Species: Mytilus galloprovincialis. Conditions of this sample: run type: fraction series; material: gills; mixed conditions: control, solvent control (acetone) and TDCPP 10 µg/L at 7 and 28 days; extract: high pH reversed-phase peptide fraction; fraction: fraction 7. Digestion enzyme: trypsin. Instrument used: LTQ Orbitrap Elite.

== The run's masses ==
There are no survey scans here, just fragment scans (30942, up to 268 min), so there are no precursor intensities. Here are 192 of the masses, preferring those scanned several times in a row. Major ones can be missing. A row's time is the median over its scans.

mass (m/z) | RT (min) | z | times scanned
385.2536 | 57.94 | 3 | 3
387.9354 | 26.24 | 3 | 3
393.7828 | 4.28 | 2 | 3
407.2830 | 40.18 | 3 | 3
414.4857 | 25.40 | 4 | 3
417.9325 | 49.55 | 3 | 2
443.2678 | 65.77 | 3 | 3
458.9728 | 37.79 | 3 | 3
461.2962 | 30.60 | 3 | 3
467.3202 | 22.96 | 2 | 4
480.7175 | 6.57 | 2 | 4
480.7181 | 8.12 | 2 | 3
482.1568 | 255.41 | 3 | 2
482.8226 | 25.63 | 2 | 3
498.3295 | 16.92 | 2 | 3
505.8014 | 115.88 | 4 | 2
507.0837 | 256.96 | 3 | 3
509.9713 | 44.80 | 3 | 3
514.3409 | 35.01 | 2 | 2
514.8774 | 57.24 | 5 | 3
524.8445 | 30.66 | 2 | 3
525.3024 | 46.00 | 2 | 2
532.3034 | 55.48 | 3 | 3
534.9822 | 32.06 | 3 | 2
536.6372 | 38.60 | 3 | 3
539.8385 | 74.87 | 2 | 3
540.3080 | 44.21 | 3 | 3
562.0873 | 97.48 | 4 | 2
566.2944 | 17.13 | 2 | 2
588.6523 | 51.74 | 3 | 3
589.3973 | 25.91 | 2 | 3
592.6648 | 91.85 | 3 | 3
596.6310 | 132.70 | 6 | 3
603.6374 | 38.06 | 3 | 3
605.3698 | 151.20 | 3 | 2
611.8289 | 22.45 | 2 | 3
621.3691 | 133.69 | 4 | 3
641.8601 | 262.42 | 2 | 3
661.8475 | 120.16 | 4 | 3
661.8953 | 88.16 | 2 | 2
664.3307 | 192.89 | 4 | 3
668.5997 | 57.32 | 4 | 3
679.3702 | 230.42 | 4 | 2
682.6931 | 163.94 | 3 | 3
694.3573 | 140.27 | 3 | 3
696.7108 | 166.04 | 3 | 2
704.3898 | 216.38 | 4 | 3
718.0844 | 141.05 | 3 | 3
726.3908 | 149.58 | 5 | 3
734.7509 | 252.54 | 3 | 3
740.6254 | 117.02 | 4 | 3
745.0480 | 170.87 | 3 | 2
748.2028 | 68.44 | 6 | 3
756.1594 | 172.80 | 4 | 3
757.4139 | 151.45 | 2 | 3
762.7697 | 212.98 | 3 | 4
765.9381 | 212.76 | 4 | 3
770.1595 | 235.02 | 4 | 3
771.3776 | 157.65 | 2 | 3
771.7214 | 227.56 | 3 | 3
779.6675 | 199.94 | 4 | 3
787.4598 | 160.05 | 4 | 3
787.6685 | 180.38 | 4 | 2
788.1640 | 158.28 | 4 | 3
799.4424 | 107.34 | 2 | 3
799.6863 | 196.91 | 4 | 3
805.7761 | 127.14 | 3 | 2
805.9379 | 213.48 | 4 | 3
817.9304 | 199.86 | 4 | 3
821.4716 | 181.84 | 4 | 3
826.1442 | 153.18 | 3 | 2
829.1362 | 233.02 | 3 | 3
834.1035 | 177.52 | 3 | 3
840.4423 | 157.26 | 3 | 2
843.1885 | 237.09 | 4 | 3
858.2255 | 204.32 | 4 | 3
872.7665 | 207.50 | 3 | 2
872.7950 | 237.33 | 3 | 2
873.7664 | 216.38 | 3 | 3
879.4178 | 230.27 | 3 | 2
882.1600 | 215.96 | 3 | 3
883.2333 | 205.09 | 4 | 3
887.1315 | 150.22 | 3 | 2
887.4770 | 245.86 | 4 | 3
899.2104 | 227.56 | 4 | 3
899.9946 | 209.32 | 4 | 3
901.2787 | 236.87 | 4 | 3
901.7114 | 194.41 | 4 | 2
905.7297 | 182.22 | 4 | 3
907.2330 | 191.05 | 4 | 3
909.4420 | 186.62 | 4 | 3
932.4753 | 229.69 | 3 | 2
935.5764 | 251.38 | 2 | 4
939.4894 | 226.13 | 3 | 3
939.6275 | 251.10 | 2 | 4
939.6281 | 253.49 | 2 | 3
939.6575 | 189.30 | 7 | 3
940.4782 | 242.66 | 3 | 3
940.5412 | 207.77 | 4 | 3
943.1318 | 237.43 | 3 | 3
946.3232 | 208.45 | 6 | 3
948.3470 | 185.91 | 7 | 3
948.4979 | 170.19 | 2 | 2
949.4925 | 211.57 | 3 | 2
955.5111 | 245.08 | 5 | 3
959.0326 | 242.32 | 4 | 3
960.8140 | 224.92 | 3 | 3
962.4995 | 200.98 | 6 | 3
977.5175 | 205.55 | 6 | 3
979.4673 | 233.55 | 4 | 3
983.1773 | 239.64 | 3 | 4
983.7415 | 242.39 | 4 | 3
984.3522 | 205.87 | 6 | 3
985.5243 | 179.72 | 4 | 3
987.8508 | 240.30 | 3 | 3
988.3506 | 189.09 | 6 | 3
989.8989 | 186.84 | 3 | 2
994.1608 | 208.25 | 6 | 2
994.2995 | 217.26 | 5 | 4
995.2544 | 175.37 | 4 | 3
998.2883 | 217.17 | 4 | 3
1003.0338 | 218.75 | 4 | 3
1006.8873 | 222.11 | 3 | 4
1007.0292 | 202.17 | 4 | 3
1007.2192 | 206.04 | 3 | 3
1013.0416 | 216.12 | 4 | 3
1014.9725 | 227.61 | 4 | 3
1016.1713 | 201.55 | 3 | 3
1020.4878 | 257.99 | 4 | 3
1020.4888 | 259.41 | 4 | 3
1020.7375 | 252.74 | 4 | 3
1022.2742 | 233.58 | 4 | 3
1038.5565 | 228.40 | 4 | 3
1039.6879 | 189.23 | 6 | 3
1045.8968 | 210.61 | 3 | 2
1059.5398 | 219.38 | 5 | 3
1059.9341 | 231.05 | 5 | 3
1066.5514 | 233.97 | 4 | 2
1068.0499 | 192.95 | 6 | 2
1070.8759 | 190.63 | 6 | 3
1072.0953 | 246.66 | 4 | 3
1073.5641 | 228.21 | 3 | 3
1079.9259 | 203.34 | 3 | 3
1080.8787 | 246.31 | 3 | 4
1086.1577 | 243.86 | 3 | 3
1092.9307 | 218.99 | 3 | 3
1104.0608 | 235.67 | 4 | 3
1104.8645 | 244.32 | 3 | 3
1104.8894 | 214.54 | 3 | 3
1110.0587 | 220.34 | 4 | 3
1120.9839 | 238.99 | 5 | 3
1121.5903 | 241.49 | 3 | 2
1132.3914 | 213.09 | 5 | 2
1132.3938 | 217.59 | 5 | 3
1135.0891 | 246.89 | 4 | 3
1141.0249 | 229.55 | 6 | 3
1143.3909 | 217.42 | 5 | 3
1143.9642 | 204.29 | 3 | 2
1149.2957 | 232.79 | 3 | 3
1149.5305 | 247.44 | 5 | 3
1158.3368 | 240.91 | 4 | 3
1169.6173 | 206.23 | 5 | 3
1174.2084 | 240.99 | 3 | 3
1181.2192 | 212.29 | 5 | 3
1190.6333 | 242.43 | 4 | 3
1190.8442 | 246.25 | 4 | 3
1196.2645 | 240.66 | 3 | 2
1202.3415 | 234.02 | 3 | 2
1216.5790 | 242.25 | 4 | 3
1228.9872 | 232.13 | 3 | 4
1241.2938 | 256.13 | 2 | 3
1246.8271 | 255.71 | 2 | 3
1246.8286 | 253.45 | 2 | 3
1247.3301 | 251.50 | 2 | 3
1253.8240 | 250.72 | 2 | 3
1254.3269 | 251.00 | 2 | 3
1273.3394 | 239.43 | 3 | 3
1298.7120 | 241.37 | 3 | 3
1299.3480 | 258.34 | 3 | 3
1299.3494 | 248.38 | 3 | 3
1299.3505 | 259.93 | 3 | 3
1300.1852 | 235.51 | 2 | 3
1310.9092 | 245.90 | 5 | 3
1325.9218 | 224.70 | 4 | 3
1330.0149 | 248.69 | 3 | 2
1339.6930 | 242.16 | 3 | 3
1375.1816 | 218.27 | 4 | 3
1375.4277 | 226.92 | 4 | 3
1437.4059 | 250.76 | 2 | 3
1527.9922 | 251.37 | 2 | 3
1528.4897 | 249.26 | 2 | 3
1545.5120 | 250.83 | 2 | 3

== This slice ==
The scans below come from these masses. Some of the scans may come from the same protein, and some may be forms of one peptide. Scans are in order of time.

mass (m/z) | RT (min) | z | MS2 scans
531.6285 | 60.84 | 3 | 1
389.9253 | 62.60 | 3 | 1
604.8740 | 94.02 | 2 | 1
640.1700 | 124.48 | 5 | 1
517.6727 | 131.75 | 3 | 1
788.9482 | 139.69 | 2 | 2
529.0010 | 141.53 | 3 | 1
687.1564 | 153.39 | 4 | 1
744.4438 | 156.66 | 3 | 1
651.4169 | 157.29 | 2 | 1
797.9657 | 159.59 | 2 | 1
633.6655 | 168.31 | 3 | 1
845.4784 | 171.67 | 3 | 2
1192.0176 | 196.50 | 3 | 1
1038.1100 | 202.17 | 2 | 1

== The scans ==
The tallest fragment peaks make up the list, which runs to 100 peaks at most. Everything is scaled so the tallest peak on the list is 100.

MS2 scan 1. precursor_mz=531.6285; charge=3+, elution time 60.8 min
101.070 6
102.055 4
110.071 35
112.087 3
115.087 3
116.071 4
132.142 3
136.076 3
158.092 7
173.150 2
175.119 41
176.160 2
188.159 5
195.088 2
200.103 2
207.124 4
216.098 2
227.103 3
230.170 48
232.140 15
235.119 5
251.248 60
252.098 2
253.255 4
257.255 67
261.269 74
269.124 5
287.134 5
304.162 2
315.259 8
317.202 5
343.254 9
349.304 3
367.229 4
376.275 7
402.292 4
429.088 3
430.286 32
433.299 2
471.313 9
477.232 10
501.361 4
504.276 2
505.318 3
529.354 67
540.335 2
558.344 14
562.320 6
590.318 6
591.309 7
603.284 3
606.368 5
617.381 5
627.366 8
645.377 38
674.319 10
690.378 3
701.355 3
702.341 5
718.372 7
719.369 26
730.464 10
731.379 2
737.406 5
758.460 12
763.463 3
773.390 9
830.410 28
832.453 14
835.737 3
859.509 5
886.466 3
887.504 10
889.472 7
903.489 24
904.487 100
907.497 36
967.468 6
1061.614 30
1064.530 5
Candidate sequences:
1. (tmt)-SLVPHGVAQQDGR (confidence 0.99)
Interpreted peaks: 101.070 imm. Q; 110.071 imm. H; 112.087 imm. R-NH3; 158.092 y1-NH3; 175.119 y1; 230.170 intact tag; 232.140 y2; 317.202 b1; 402.292 a2; 430.286 b2; 501.361 a3; 529.354 b3; 603.284 y5; 674.319 y6; 763.463 b5; 773.390 y7; 830.410 y8; 967.468 y9; 1064.530 y10
Another precursor seems to contribute: (tmt)-LQSSIER (2+), giving 304.162 y2; 471.313 b2; 504.276 y4; 558.344 b3; 591.309 y5; 645.377 b4; 719.369 y6; 758.460 b5; 887.504 b6

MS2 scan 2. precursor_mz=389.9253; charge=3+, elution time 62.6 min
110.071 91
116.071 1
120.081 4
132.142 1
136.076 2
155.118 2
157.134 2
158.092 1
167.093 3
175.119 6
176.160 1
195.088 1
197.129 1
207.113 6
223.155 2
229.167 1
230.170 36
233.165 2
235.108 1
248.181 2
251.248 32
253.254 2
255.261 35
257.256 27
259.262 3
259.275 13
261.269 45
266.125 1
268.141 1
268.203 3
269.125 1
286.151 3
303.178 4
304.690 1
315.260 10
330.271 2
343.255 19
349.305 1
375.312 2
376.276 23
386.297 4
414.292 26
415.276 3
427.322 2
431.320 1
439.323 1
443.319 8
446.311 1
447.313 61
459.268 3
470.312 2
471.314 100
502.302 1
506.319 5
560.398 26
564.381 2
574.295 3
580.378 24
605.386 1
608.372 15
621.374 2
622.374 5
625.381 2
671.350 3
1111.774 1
Candidate sequences:
1. (tmt)-LAGHLAK(tmt) (confidence 0.99)
Interpreted peaks: 110.071 imm. H; 167.093 internal GH-CO; 195.088 internal GH; 230.170 intact tag; 266.125 internal AGH; 304.690 b4++; 315.260 a1; 343.255 b1; 376.276 y1; 386.297 a2; 414.292 b2; 443.319 a3; 447.313 y2; 471.314 b3; 560.398 y3; 580.378 a4; 608.372 b4

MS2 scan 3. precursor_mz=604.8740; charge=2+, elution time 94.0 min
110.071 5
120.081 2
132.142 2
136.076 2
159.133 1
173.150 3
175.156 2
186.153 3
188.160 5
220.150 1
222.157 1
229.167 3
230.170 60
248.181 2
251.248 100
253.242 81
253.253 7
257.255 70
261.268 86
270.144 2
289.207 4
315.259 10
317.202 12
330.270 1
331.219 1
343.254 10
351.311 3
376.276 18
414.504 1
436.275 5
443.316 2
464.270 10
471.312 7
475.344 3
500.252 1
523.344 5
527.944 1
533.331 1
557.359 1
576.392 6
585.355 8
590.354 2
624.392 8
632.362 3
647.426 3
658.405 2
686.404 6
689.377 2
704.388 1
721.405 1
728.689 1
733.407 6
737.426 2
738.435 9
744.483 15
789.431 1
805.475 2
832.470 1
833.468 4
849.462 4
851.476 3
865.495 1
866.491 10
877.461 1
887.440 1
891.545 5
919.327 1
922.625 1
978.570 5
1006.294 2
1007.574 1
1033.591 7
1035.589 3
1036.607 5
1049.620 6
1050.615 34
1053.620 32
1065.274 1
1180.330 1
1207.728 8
Candidate sequences:
1. (tmt)-SFPATVK(tmt) selected as M+1 (confidence 0.80)
Interpreted peaks: 120.081 imm. F; 230.170 intact tag; 289.207 a1; 317.202 b1; 376.276 y1; 436.275 a2; 464.270 b2; 475.344 y2; 533.331 a3; 576.392 y3; 632.362 b4; 647.426 y4; 733.407 b5; 744.483 y5; 832.470 b6; 833.468 b6 13C; 891.545 y6

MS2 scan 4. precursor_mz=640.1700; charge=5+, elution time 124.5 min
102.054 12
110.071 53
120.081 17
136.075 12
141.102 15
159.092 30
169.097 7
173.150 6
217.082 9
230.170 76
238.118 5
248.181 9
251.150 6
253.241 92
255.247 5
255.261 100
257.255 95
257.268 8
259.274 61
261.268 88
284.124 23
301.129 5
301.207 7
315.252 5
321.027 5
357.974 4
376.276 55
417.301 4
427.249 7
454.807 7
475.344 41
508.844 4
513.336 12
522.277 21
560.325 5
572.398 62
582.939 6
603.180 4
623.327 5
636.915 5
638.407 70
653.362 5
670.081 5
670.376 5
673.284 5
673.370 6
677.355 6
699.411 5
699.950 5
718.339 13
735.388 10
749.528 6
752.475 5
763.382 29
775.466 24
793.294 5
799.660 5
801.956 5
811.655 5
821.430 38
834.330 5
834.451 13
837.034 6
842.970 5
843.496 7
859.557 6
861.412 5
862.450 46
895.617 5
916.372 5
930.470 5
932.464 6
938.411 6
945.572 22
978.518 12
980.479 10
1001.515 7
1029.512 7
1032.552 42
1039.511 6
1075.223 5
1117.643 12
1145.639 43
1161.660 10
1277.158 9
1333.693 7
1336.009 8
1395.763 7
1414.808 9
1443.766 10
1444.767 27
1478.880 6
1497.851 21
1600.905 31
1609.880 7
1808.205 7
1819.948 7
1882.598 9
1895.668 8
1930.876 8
Candidate sequences:
1. (tmt)-LK(tmt)AHLMSEEVPADWDSK(tmt)PVK(tmt) (confidence 0.90)
Interpreted peaks: 102.054 imm. E; 110.071 imm. H; 159.092 imm. W; 230.170 intact tag; 376.276 y1; 454.807 b4++; 475.344 y2; 508.844 y5++; 572.398 y3; 653.362 y13+++; 1414.808 y8-H2O; 1497.851 b9; 1600.905 y10

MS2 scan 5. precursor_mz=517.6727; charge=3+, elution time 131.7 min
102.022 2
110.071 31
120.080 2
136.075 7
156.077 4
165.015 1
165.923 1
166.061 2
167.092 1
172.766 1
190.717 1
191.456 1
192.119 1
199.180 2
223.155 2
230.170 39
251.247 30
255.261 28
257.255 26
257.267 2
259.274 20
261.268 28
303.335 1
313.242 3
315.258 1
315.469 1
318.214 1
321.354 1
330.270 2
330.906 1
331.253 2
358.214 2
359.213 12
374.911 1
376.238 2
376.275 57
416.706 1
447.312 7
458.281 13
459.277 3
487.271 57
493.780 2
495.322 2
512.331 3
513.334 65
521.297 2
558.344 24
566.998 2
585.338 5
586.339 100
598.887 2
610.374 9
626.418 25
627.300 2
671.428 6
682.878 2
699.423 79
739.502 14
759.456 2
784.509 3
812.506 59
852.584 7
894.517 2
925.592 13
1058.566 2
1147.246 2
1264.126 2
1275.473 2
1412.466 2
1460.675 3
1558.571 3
Candidate sequences:
1. (tmt)-EQVILLLHK(tmt) (confidence 0.99)
Interpreted peaks: 110.071 imm. H; 230.170 intact tag; 359.213 b1; 376.275 y1; 459.277 a2; 487.271 b2; 495.322 y2-H2O; 513.334 y2; 558.344 a3; 586.339 b3; 626.418 y3; 671.428 a4; 699.423 b4; 739.502 y4; 784.509 a5; 812.506 b5; 852.584 y5; 925.592 b6

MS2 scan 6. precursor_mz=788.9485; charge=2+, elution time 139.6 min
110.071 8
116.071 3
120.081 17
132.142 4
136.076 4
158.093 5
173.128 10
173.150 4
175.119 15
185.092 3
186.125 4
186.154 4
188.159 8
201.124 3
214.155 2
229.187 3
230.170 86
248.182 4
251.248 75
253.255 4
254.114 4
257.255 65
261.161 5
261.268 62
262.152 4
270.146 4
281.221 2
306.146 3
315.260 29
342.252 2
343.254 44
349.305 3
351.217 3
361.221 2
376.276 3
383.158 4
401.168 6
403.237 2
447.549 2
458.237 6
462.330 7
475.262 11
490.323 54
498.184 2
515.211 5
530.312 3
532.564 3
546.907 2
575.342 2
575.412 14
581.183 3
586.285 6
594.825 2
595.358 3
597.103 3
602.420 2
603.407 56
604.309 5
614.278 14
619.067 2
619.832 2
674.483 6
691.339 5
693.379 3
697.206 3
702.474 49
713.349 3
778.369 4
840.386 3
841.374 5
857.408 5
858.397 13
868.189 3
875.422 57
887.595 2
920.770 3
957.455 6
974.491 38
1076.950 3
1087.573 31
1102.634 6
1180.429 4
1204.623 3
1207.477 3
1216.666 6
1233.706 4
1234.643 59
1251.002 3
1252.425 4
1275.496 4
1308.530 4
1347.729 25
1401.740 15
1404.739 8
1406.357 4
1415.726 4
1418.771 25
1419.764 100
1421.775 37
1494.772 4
Candidate sequences:
1. (tmt)-LFIVPSSENVSR (confidence 0.99)
Interpreted peaks: 120.081 imm. F; 158.093 y1-NH3; 175.119 y1; 185.092 internal PS; 230.170 intact tag; 261.161 internal FI; 262.152 y2; 315.260 a1; 343.254 b1; 361.221 y3; 401.168 internal PSSE; 458.237 y4-NH3; 462.330 a2; 475.262 y4; 490.323 b2; 515.211 internal PSSEN; 575.412 a3; 603.407 b3; 604.309 y5; 614.278 internal PSSENV; 674.483 a4; 691.339 y6; 702.474 b4; 778.369 y7; 857.408 y8-H2O; 858.397 y8-NH3; 875.422 y8; 957.455 y9-NH3; 974.491 y9; 1087.573 y10; 1102.634 b8; 1234.643 y11

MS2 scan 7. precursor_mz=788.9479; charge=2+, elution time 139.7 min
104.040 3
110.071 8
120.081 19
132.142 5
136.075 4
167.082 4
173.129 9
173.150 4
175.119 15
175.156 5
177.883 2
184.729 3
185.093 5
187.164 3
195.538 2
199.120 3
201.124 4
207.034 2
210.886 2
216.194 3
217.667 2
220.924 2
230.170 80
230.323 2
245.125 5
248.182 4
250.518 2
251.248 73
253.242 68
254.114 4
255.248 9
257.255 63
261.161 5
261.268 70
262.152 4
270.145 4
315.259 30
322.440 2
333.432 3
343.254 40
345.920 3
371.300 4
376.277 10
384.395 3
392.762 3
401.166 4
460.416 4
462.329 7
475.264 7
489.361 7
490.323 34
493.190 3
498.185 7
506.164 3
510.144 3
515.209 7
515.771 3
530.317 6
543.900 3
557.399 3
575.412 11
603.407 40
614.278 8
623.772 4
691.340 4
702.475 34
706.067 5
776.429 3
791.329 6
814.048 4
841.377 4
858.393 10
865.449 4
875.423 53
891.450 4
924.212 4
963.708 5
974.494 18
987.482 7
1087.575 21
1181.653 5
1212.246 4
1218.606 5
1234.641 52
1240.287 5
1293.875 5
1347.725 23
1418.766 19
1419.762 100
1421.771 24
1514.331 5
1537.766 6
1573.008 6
Same precursor as scan 6 and at about the same time. The peaks in common include that scan's y1, y2, y4, y6, y8, y9, y10 and y11.
Candidate sequences:
1. (tmt)-LFIVPSSENVSR (confidence 0.99)
Interpreted peaks: 120.081 imm. F; 175.119 y1; 230.170 intact tag; 245.125 y2-NH3; 262.152 y2; 315.259 a1; 343.254 b1; 401.166 internal PSSE; 462.329 a2; 475.264 y4; 490.323 b2; 515.209 internal PSSEN; 575.412 a3; 603.407 b3; 614.278 internal PSSENV; 691.340 y6; 702.475 b4; 858.393 y8-NH3; 875.423 y8; 974.494 y9; 1087.575 y10; 1234.641 y11

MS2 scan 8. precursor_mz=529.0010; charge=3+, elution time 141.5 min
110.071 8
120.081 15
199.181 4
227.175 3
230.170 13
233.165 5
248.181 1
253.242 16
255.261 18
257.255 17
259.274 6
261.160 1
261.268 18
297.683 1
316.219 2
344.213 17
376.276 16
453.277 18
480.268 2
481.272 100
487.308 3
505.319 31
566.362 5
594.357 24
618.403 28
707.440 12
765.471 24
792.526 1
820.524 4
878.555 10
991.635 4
Candidate sequences:
1. (tmt)-NHILLFLEK(tmt) (confidence 0.99)
Interpreted peaks: 110.071 imm. H; 120.081 imm. F; 199.181 internal IL-CO; 227.175 internal IL; 230.170 intact tag; 233.165 internal LF-CO; 261.160 internal LF; 297.683 b3++; 316.219 a1; 344.213 b1; 376.276 y1; 453.277 a2; 481.272 b2; 487.308 y2-H2O; 505.319 y2; 566.362 a3; 594.357 b3; 618.403 y3; 707.440 b4; 765.471 y4; 792.526 a5; 820.524 b5; 878.555 y5; 991.635 y6

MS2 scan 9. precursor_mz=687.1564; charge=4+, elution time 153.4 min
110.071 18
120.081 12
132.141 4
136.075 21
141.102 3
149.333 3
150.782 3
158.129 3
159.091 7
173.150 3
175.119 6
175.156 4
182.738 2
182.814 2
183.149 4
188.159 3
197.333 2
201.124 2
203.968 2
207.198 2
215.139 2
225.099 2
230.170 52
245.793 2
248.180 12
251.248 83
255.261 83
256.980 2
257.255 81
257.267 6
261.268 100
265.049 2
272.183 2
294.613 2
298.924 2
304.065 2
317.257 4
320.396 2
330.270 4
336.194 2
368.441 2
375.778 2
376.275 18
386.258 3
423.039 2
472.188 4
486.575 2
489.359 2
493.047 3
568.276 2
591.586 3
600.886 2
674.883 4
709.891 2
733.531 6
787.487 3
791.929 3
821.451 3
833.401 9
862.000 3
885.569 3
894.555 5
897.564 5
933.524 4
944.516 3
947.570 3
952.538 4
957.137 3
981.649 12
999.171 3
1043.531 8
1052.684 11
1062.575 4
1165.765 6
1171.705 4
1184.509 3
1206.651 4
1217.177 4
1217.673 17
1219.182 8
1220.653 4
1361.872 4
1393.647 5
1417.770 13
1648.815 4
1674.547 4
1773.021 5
Candidate sequences:
1. (tmt)-MK(tmt)QELEAEYLATFK(tmt)K(tmt) (confidence 0.99)
Interpreted peaks: 120.081 imm. F; 136.075 imm. Y; 230.170 intact tag; 376.275 y1; 733.531 y2; 981.649 y4; 1052.684 y5; 1165.765 y6; 1417.770 b8

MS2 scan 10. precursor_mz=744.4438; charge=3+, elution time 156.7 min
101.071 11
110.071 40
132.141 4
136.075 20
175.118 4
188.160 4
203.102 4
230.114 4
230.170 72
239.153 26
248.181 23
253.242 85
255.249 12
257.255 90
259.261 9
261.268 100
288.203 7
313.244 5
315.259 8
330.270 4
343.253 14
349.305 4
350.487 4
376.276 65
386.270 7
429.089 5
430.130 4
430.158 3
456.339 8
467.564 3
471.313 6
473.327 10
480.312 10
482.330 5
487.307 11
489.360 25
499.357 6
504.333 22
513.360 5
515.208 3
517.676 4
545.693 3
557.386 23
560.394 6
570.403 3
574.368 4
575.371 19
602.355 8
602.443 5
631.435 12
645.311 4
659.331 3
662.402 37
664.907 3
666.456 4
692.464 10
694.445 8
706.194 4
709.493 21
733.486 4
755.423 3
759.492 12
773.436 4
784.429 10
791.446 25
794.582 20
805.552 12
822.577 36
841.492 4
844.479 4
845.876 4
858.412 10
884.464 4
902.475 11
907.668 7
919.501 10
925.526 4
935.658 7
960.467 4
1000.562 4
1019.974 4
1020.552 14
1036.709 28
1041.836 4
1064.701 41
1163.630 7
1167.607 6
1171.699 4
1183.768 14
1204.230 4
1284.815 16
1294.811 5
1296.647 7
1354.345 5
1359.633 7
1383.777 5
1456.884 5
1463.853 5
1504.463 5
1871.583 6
Candidate sequences:
1. (tmt)-RLPLIIEFTQESAQK(tmt) (confidence 0.99)
Interpreted peaks: 101.071 imm. Q; 230.170 intact tag; 376.276 y1; 386.270 b1; 482.330 b2-NH3; 487.307 y2-NH3; 499.357 b2; 504.333 y2; 575.371 y3; 662.402 y4; 692.464 b4-NH3; 709.493 b4; 773.436 y5-H2O; 791.446 y5; 794.582 a5; 805.552 b5-NH3; 822.577 b5; 902.475 y6-NH3; 907.668 a6; 919.501 y6; 935.658 b6; 1020.552 y7; 1036.709 a7; 1064.701 b7; 1167.607 y8; 1294.811 b9-H2O; 1296.647 y9

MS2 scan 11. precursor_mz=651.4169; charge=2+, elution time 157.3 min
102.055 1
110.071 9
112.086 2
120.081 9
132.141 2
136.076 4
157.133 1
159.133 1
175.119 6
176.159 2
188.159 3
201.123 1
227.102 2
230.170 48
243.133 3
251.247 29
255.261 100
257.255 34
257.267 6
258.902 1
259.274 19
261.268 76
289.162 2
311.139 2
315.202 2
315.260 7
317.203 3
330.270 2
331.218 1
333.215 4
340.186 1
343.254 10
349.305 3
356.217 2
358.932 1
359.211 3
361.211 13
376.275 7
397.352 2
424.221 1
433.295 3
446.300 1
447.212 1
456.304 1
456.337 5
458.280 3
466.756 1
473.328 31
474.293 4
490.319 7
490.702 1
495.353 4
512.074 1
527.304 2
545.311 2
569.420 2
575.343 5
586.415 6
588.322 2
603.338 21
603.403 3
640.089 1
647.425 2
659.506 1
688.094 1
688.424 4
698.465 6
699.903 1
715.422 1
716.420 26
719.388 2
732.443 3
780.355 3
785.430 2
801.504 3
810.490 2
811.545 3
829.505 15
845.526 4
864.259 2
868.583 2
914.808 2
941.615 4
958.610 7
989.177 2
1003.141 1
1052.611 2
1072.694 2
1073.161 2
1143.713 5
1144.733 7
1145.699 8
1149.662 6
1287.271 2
Candidate sequences:
1. (tmt)-MLELLPK(tmt) (confidence 0.70)
Interpreted peaks: 102.055 imm. E; 230.170 intact tag; 333.215 a1; 356.217 internal LEL; 361.211 b1; 376.275 y1; 446.300 a2; 456.304 y2-NH3; 473.328 y2; 474.293 b2; 575.343 a3; 586.415 y3; 603.338 b3; 688.424 a4; 716.420 b4; 829.505 b5; 941.615 y6

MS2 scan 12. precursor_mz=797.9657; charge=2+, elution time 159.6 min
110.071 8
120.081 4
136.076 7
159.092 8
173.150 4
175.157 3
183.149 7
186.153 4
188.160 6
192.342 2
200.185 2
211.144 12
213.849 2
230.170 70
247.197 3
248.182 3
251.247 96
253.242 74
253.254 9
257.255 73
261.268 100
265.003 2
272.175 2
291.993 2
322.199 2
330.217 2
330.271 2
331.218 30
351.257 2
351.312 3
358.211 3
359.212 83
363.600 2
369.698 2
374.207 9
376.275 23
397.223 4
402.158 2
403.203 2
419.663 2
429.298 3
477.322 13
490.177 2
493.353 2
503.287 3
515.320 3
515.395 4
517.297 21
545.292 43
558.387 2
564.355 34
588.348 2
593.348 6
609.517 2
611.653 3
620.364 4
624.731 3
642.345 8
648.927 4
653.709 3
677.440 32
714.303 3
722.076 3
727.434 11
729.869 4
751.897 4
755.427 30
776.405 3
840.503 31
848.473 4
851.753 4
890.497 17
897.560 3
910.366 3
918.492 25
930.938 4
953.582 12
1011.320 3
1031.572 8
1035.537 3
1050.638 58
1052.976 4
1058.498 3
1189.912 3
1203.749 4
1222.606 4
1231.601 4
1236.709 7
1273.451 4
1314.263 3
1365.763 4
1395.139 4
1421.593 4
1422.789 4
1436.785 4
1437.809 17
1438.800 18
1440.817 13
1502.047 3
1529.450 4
Candidate sequences:
1. (tmt)-EWPLYLSTK(tmt) (confidence 0.99)
Interpreted peaks: 136.076 imm. Y; 159.092 imm. W; 230.170 intact tag; 330.217 y4-H2O++; 331.218 a1; 359.212 b1; 374.207 internal PLY; 376.275 y1; 397.223 internal WPL; 477.322 y2; 517.297 a2; 545.292 b2; 564.355 y3; 642.345 b3; 677.440 y4; 727.434 a4; 755.427 b4; 840.503 y5; 890.497 a5; 918.492 b5; 953.582 y6; 1031.572 b6; 1050.638 y7; 1236.709 y8

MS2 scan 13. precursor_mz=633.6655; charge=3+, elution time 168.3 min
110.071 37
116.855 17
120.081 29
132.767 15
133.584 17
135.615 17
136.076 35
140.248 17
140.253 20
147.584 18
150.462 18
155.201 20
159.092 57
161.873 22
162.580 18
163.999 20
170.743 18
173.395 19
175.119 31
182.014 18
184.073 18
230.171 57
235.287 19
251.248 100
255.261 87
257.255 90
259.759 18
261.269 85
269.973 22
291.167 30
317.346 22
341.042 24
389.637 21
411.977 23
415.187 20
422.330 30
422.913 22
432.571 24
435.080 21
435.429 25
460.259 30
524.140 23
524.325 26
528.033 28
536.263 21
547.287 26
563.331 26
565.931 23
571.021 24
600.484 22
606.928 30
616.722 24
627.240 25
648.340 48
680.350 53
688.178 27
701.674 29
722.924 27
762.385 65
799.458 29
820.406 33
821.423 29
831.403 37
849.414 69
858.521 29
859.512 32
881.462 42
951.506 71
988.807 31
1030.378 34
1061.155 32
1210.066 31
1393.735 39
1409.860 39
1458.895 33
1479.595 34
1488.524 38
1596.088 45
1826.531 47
Candidate sequences:
1. (tmt)-ETSTNSVASIFAWTR (confidence 0.99)
Interpreted peaks: 120.081 imm. F; 159.092 imm. W; 175.119 y1; 230.171 intact tag; 460.259 b2; 547.287 b3; 648.340 b4; 680.350 y5; 762.385 b5; 821.423 a6; 831.403 b6-H2O; 849.414 b6; 951.506 y8

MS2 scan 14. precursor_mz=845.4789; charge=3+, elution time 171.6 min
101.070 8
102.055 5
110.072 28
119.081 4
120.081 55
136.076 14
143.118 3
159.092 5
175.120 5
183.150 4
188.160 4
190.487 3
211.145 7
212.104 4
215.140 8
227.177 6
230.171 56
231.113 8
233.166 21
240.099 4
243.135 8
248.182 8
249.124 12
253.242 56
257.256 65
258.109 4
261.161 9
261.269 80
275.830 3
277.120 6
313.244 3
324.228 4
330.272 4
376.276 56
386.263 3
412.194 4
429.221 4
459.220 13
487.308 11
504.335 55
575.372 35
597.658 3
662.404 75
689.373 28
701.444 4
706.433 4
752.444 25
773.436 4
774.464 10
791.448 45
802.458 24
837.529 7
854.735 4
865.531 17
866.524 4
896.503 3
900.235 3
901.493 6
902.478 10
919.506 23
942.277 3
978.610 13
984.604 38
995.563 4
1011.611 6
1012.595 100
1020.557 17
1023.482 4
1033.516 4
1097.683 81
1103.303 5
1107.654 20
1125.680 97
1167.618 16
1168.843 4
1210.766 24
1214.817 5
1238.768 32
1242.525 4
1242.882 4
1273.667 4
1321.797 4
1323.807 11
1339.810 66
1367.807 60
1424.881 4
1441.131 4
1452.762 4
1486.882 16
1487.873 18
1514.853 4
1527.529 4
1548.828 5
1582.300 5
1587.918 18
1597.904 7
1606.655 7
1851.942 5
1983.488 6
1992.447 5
Against scan 10, the neutral mass is about 303.11 Da heavier. The peaks in common include scan 10's y1, y2, y3, y4, y5, y6, y7 and y8. Shifted by that mass: scan 10's b1 to 689.373 (b6 here), b2 to 802.458 (b7 here), b4 to 1012.595 (b9 here), b5 to 1125.680 (b10 here), b6 to 1238.768 (b11 here).
Candidate sequences:
1. FISANRLPLIIEFTQESAQK(tmt) (confidence 0.99)
Interpreted peaks: 101.070 imm. Q; 102.055 imm. E; 120.081 imm. F; 183.150 internal LP-CO; 211.145 internal LP; 215.140 internal IE-CO; 227.177 internal LI; 230.171 intact tag; 231.113 internal FT-H2O; 233.166 a2; 240.099 internal QE-H2O; 243.135 internal IE; 249.124 internal FT; 258.109 internal QE; 261.161 b2; 277.120 internal EF; 324.228 internal LPL; 376.276 y1; 429.221 internal SANR; 487.308 y2-NH3; 504.335 y2; 575.372 y3; 662.404 y4; 689.373 b6; 773.436 y5-H2O; 774.464 a7; 791.448 y5; 802.458 b7; 901.493 y6-H2O; 902.478 y6-NH3; 919.506 y6; 984.604 a9; 995.563 b9-NH3; 1012.595 b9; 1020.557 y7; 1097.683 a10; 1125.680 b10; 1167.618 y8; 1210.766 a11; 1238.768 b11; 1339.810 a12; 1367.807 b12; 1597.904 b14-H2O

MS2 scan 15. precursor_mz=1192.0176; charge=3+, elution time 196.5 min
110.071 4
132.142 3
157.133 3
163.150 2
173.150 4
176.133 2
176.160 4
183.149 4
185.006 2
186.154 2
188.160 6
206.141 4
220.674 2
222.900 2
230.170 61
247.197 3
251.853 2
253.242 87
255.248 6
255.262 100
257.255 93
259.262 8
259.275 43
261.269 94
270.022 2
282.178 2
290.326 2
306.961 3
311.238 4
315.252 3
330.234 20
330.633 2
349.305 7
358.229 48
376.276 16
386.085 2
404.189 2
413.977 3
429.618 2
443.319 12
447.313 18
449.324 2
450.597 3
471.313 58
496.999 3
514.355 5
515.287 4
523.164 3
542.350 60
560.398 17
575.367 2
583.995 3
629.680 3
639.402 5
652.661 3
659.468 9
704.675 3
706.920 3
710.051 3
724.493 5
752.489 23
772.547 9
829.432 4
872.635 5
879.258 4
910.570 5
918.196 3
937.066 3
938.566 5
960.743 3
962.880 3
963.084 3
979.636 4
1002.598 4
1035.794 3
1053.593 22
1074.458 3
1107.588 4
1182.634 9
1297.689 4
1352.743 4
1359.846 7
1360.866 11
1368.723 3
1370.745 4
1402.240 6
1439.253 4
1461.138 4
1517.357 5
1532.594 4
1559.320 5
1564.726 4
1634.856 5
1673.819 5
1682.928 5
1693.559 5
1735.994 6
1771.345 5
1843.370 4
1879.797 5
Candidate sequences:
1. (tmt)-QLAPIWDELGEK(tmt)FNDK(tmt)DDIVIAK(tmt) (confidence 0.99)
Interpreted peaks: 230.170 intact tag; 330.234 y4++; 358.229 b1; 376.276 y1; 443.319 a2; 447.313 y2; 471.313 b2; 514.355 a3; 542.350 b3; 560.398 y3; 639.402 b4; 659.468 y4; 724.493 a5; 752.489 b5; 772.547 y5; 910.570 a6; 938.566 b6; 1002.598 y7; 1053.593 b7; 1182.634 b8; 1352.743 b10; 1735.994 y11

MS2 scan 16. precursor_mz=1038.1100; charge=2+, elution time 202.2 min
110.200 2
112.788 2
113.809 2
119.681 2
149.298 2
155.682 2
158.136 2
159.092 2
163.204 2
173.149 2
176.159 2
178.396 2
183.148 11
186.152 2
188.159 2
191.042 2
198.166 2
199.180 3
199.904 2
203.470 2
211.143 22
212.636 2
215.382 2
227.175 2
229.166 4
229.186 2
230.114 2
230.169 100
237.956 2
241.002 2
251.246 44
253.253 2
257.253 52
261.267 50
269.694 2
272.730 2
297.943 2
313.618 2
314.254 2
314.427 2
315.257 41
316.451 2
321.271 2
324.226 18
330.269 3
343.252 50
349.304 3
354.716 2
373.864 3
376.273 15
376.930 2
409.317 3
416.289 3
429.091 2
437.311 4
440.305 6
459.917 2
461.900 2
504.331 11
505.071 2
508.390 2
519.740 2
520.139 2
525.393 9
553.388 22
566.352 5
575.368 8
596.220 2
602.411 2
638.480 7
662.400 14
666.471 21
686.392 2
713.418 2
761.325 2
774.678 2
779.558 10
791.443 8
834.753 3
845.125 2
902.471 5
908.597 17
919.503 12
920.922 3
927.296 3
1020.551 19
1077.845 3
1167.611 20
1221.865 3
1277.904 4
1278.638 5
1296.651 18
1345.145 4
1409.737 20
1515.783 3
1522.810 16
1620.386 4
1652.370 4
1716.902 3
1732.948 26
Against scan 10, this peptide measures about 156.10 Da lighter. Shared peaks include scan 10's y2, y3, y4, y5, y6, y7, y8 and y9. Moved by the same mass: scan 10's b2 to 343.252 (b1 here), b4 to 553.388 (b3 here), b5 to 666.471 (b4 here), b6 to 779.558 (b5 here), b7 to 908.597 (b6 here).
Candidate sequences:
1. (tmt)-LPLIIEFTQESAQK(tmt) (confidence 0.99)
Interpreted peaks: 183.148 internal PL-CO; 199.180 internal LI-CO; 211.143 internal PL; 227.175 internal LI; 230.114 internal TQ; 230.169 intact tag; 315.257 a1; 324.226 internal PLI; 343.252 b1; 376.273 y1; 437.311 internal PLII; 440.305 b2; 504.331 y2; 525.393 a3; 553.388 b3; 566.352 internal PLIIE; 575.368 y3; 638.480 a4; 662.400 y4; 666.471 b4; 713.418 internal PLIIEF; 779.558 b5; 791.443 y5; 902.471 y6-NH3; 908.597 b6; 919.503 y6; 1020.551 y7; 1167.611 y8; 1278.638 y9-H2O; 1296.651 y9; 1409.737 y10; 1522.810 y11; 1732.948 y13

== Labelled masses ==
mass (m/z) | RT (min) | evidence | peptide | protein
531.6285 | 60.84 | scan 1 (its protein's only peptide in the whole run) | (tmt)-SLVPHGVAQQDGR | Multiple PDZ domain protein (A0A8B6HKV2) (rests on one peptide)
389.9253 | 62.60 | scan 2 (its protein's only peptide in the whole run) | (tmt)-LAGHLAK(tmt) | Annexin (A0A8B6CIM9) (rests on one peptide)
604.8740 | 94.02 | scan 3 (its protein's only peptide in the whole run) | (tmt)-SFPATVK(tmt) selected as M+1 (uncertain) | Uncharacterized protein (A0A8B6GZH6), if the peptide is right (rests on one peptide)
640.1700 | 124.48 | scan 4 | (tmt)-LK(tmt)AHLMSEEVPADWDSK(tmt)PVK(tmt) | Protein disulfide-isomerase (A0A8B6EJ02)
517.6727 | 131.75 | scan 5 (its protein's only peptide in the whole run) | (tmt)-EQVILLLHK(tmt) | CS domain-containing protein (A0A8B6E1I5) (rests on one peptide)
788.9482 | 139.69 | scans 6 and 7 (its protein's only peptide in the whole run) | (tmt)-LFIVPSSENVSR | Uncharacterized protein (A0A8B6D5Q2) (rests on one peptide)
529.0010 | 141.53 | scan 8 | (tmt)-NHILLFLEK(tmt) | Protein disulfide-isomerase (A0A8B6EJ02)
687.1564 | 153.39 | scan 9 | (tmt)-MK(tmt)QELEAEYLATFK(tmt)K(tmt) | Sorting nexin (A0A8B6E5I6)
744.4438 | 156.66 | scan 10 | (tmt)-RLPLIIEFTQESAQK(tmt) | Protein disulfide-isomerase (A0A8B6EJ02)
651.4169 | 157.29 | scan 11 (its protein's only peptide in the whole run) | (tmt)-MLELLPK(tmt) (uncertain) | CARD domain-containing protein (A0A8B6D023), if the peptide is right (rests on one peptide)
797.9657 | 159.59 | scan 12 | (tmt)-EWPLYLSTK(tmt) | isocitrate dehydrogenase (NADP(+)) (A0A8B6C864)
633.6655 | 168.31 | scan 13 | (tmt)-ETSTNSVASIFAWTR | isocitrate dehydrogenase (NADP(+)) (A0A8B6C864)
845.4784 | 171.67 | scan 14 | FISANRLPLIIEFTQESAQK(tmt) | Protein disulfide-isomerase (A0A8B6EJ02)
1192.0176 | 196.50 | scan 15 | (tmt)-QLAPIWDELGEK(tmt)FNDK(tmt)DDIVIAK(tmt) | Protein disulfide-isomerase (A0A8B6EJ02)
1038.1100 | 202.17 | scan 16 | (tmt)-LPLIIEFTQESAQK(tmt) | Protein disulfide-isomerase (A0A8B6EJ02)

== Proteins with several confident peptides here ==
- Scans 4, 8, 10, 14, 15 and 16: 6 peptides of Protein disulfide-isomerase (MGAL_10B011470, A0A8B6EJ02). These scans cover residues 224-243, 251-259, 347-366 and 398-420 of its 497 residues.
- Scans 12 and 13: 2 peptides of isocitrate dehydrogenase (NADP(+)) (MGAL_10B082744, A0A8B6C864). These scans cover residues 228-236 and 348-362 of its 435 residues.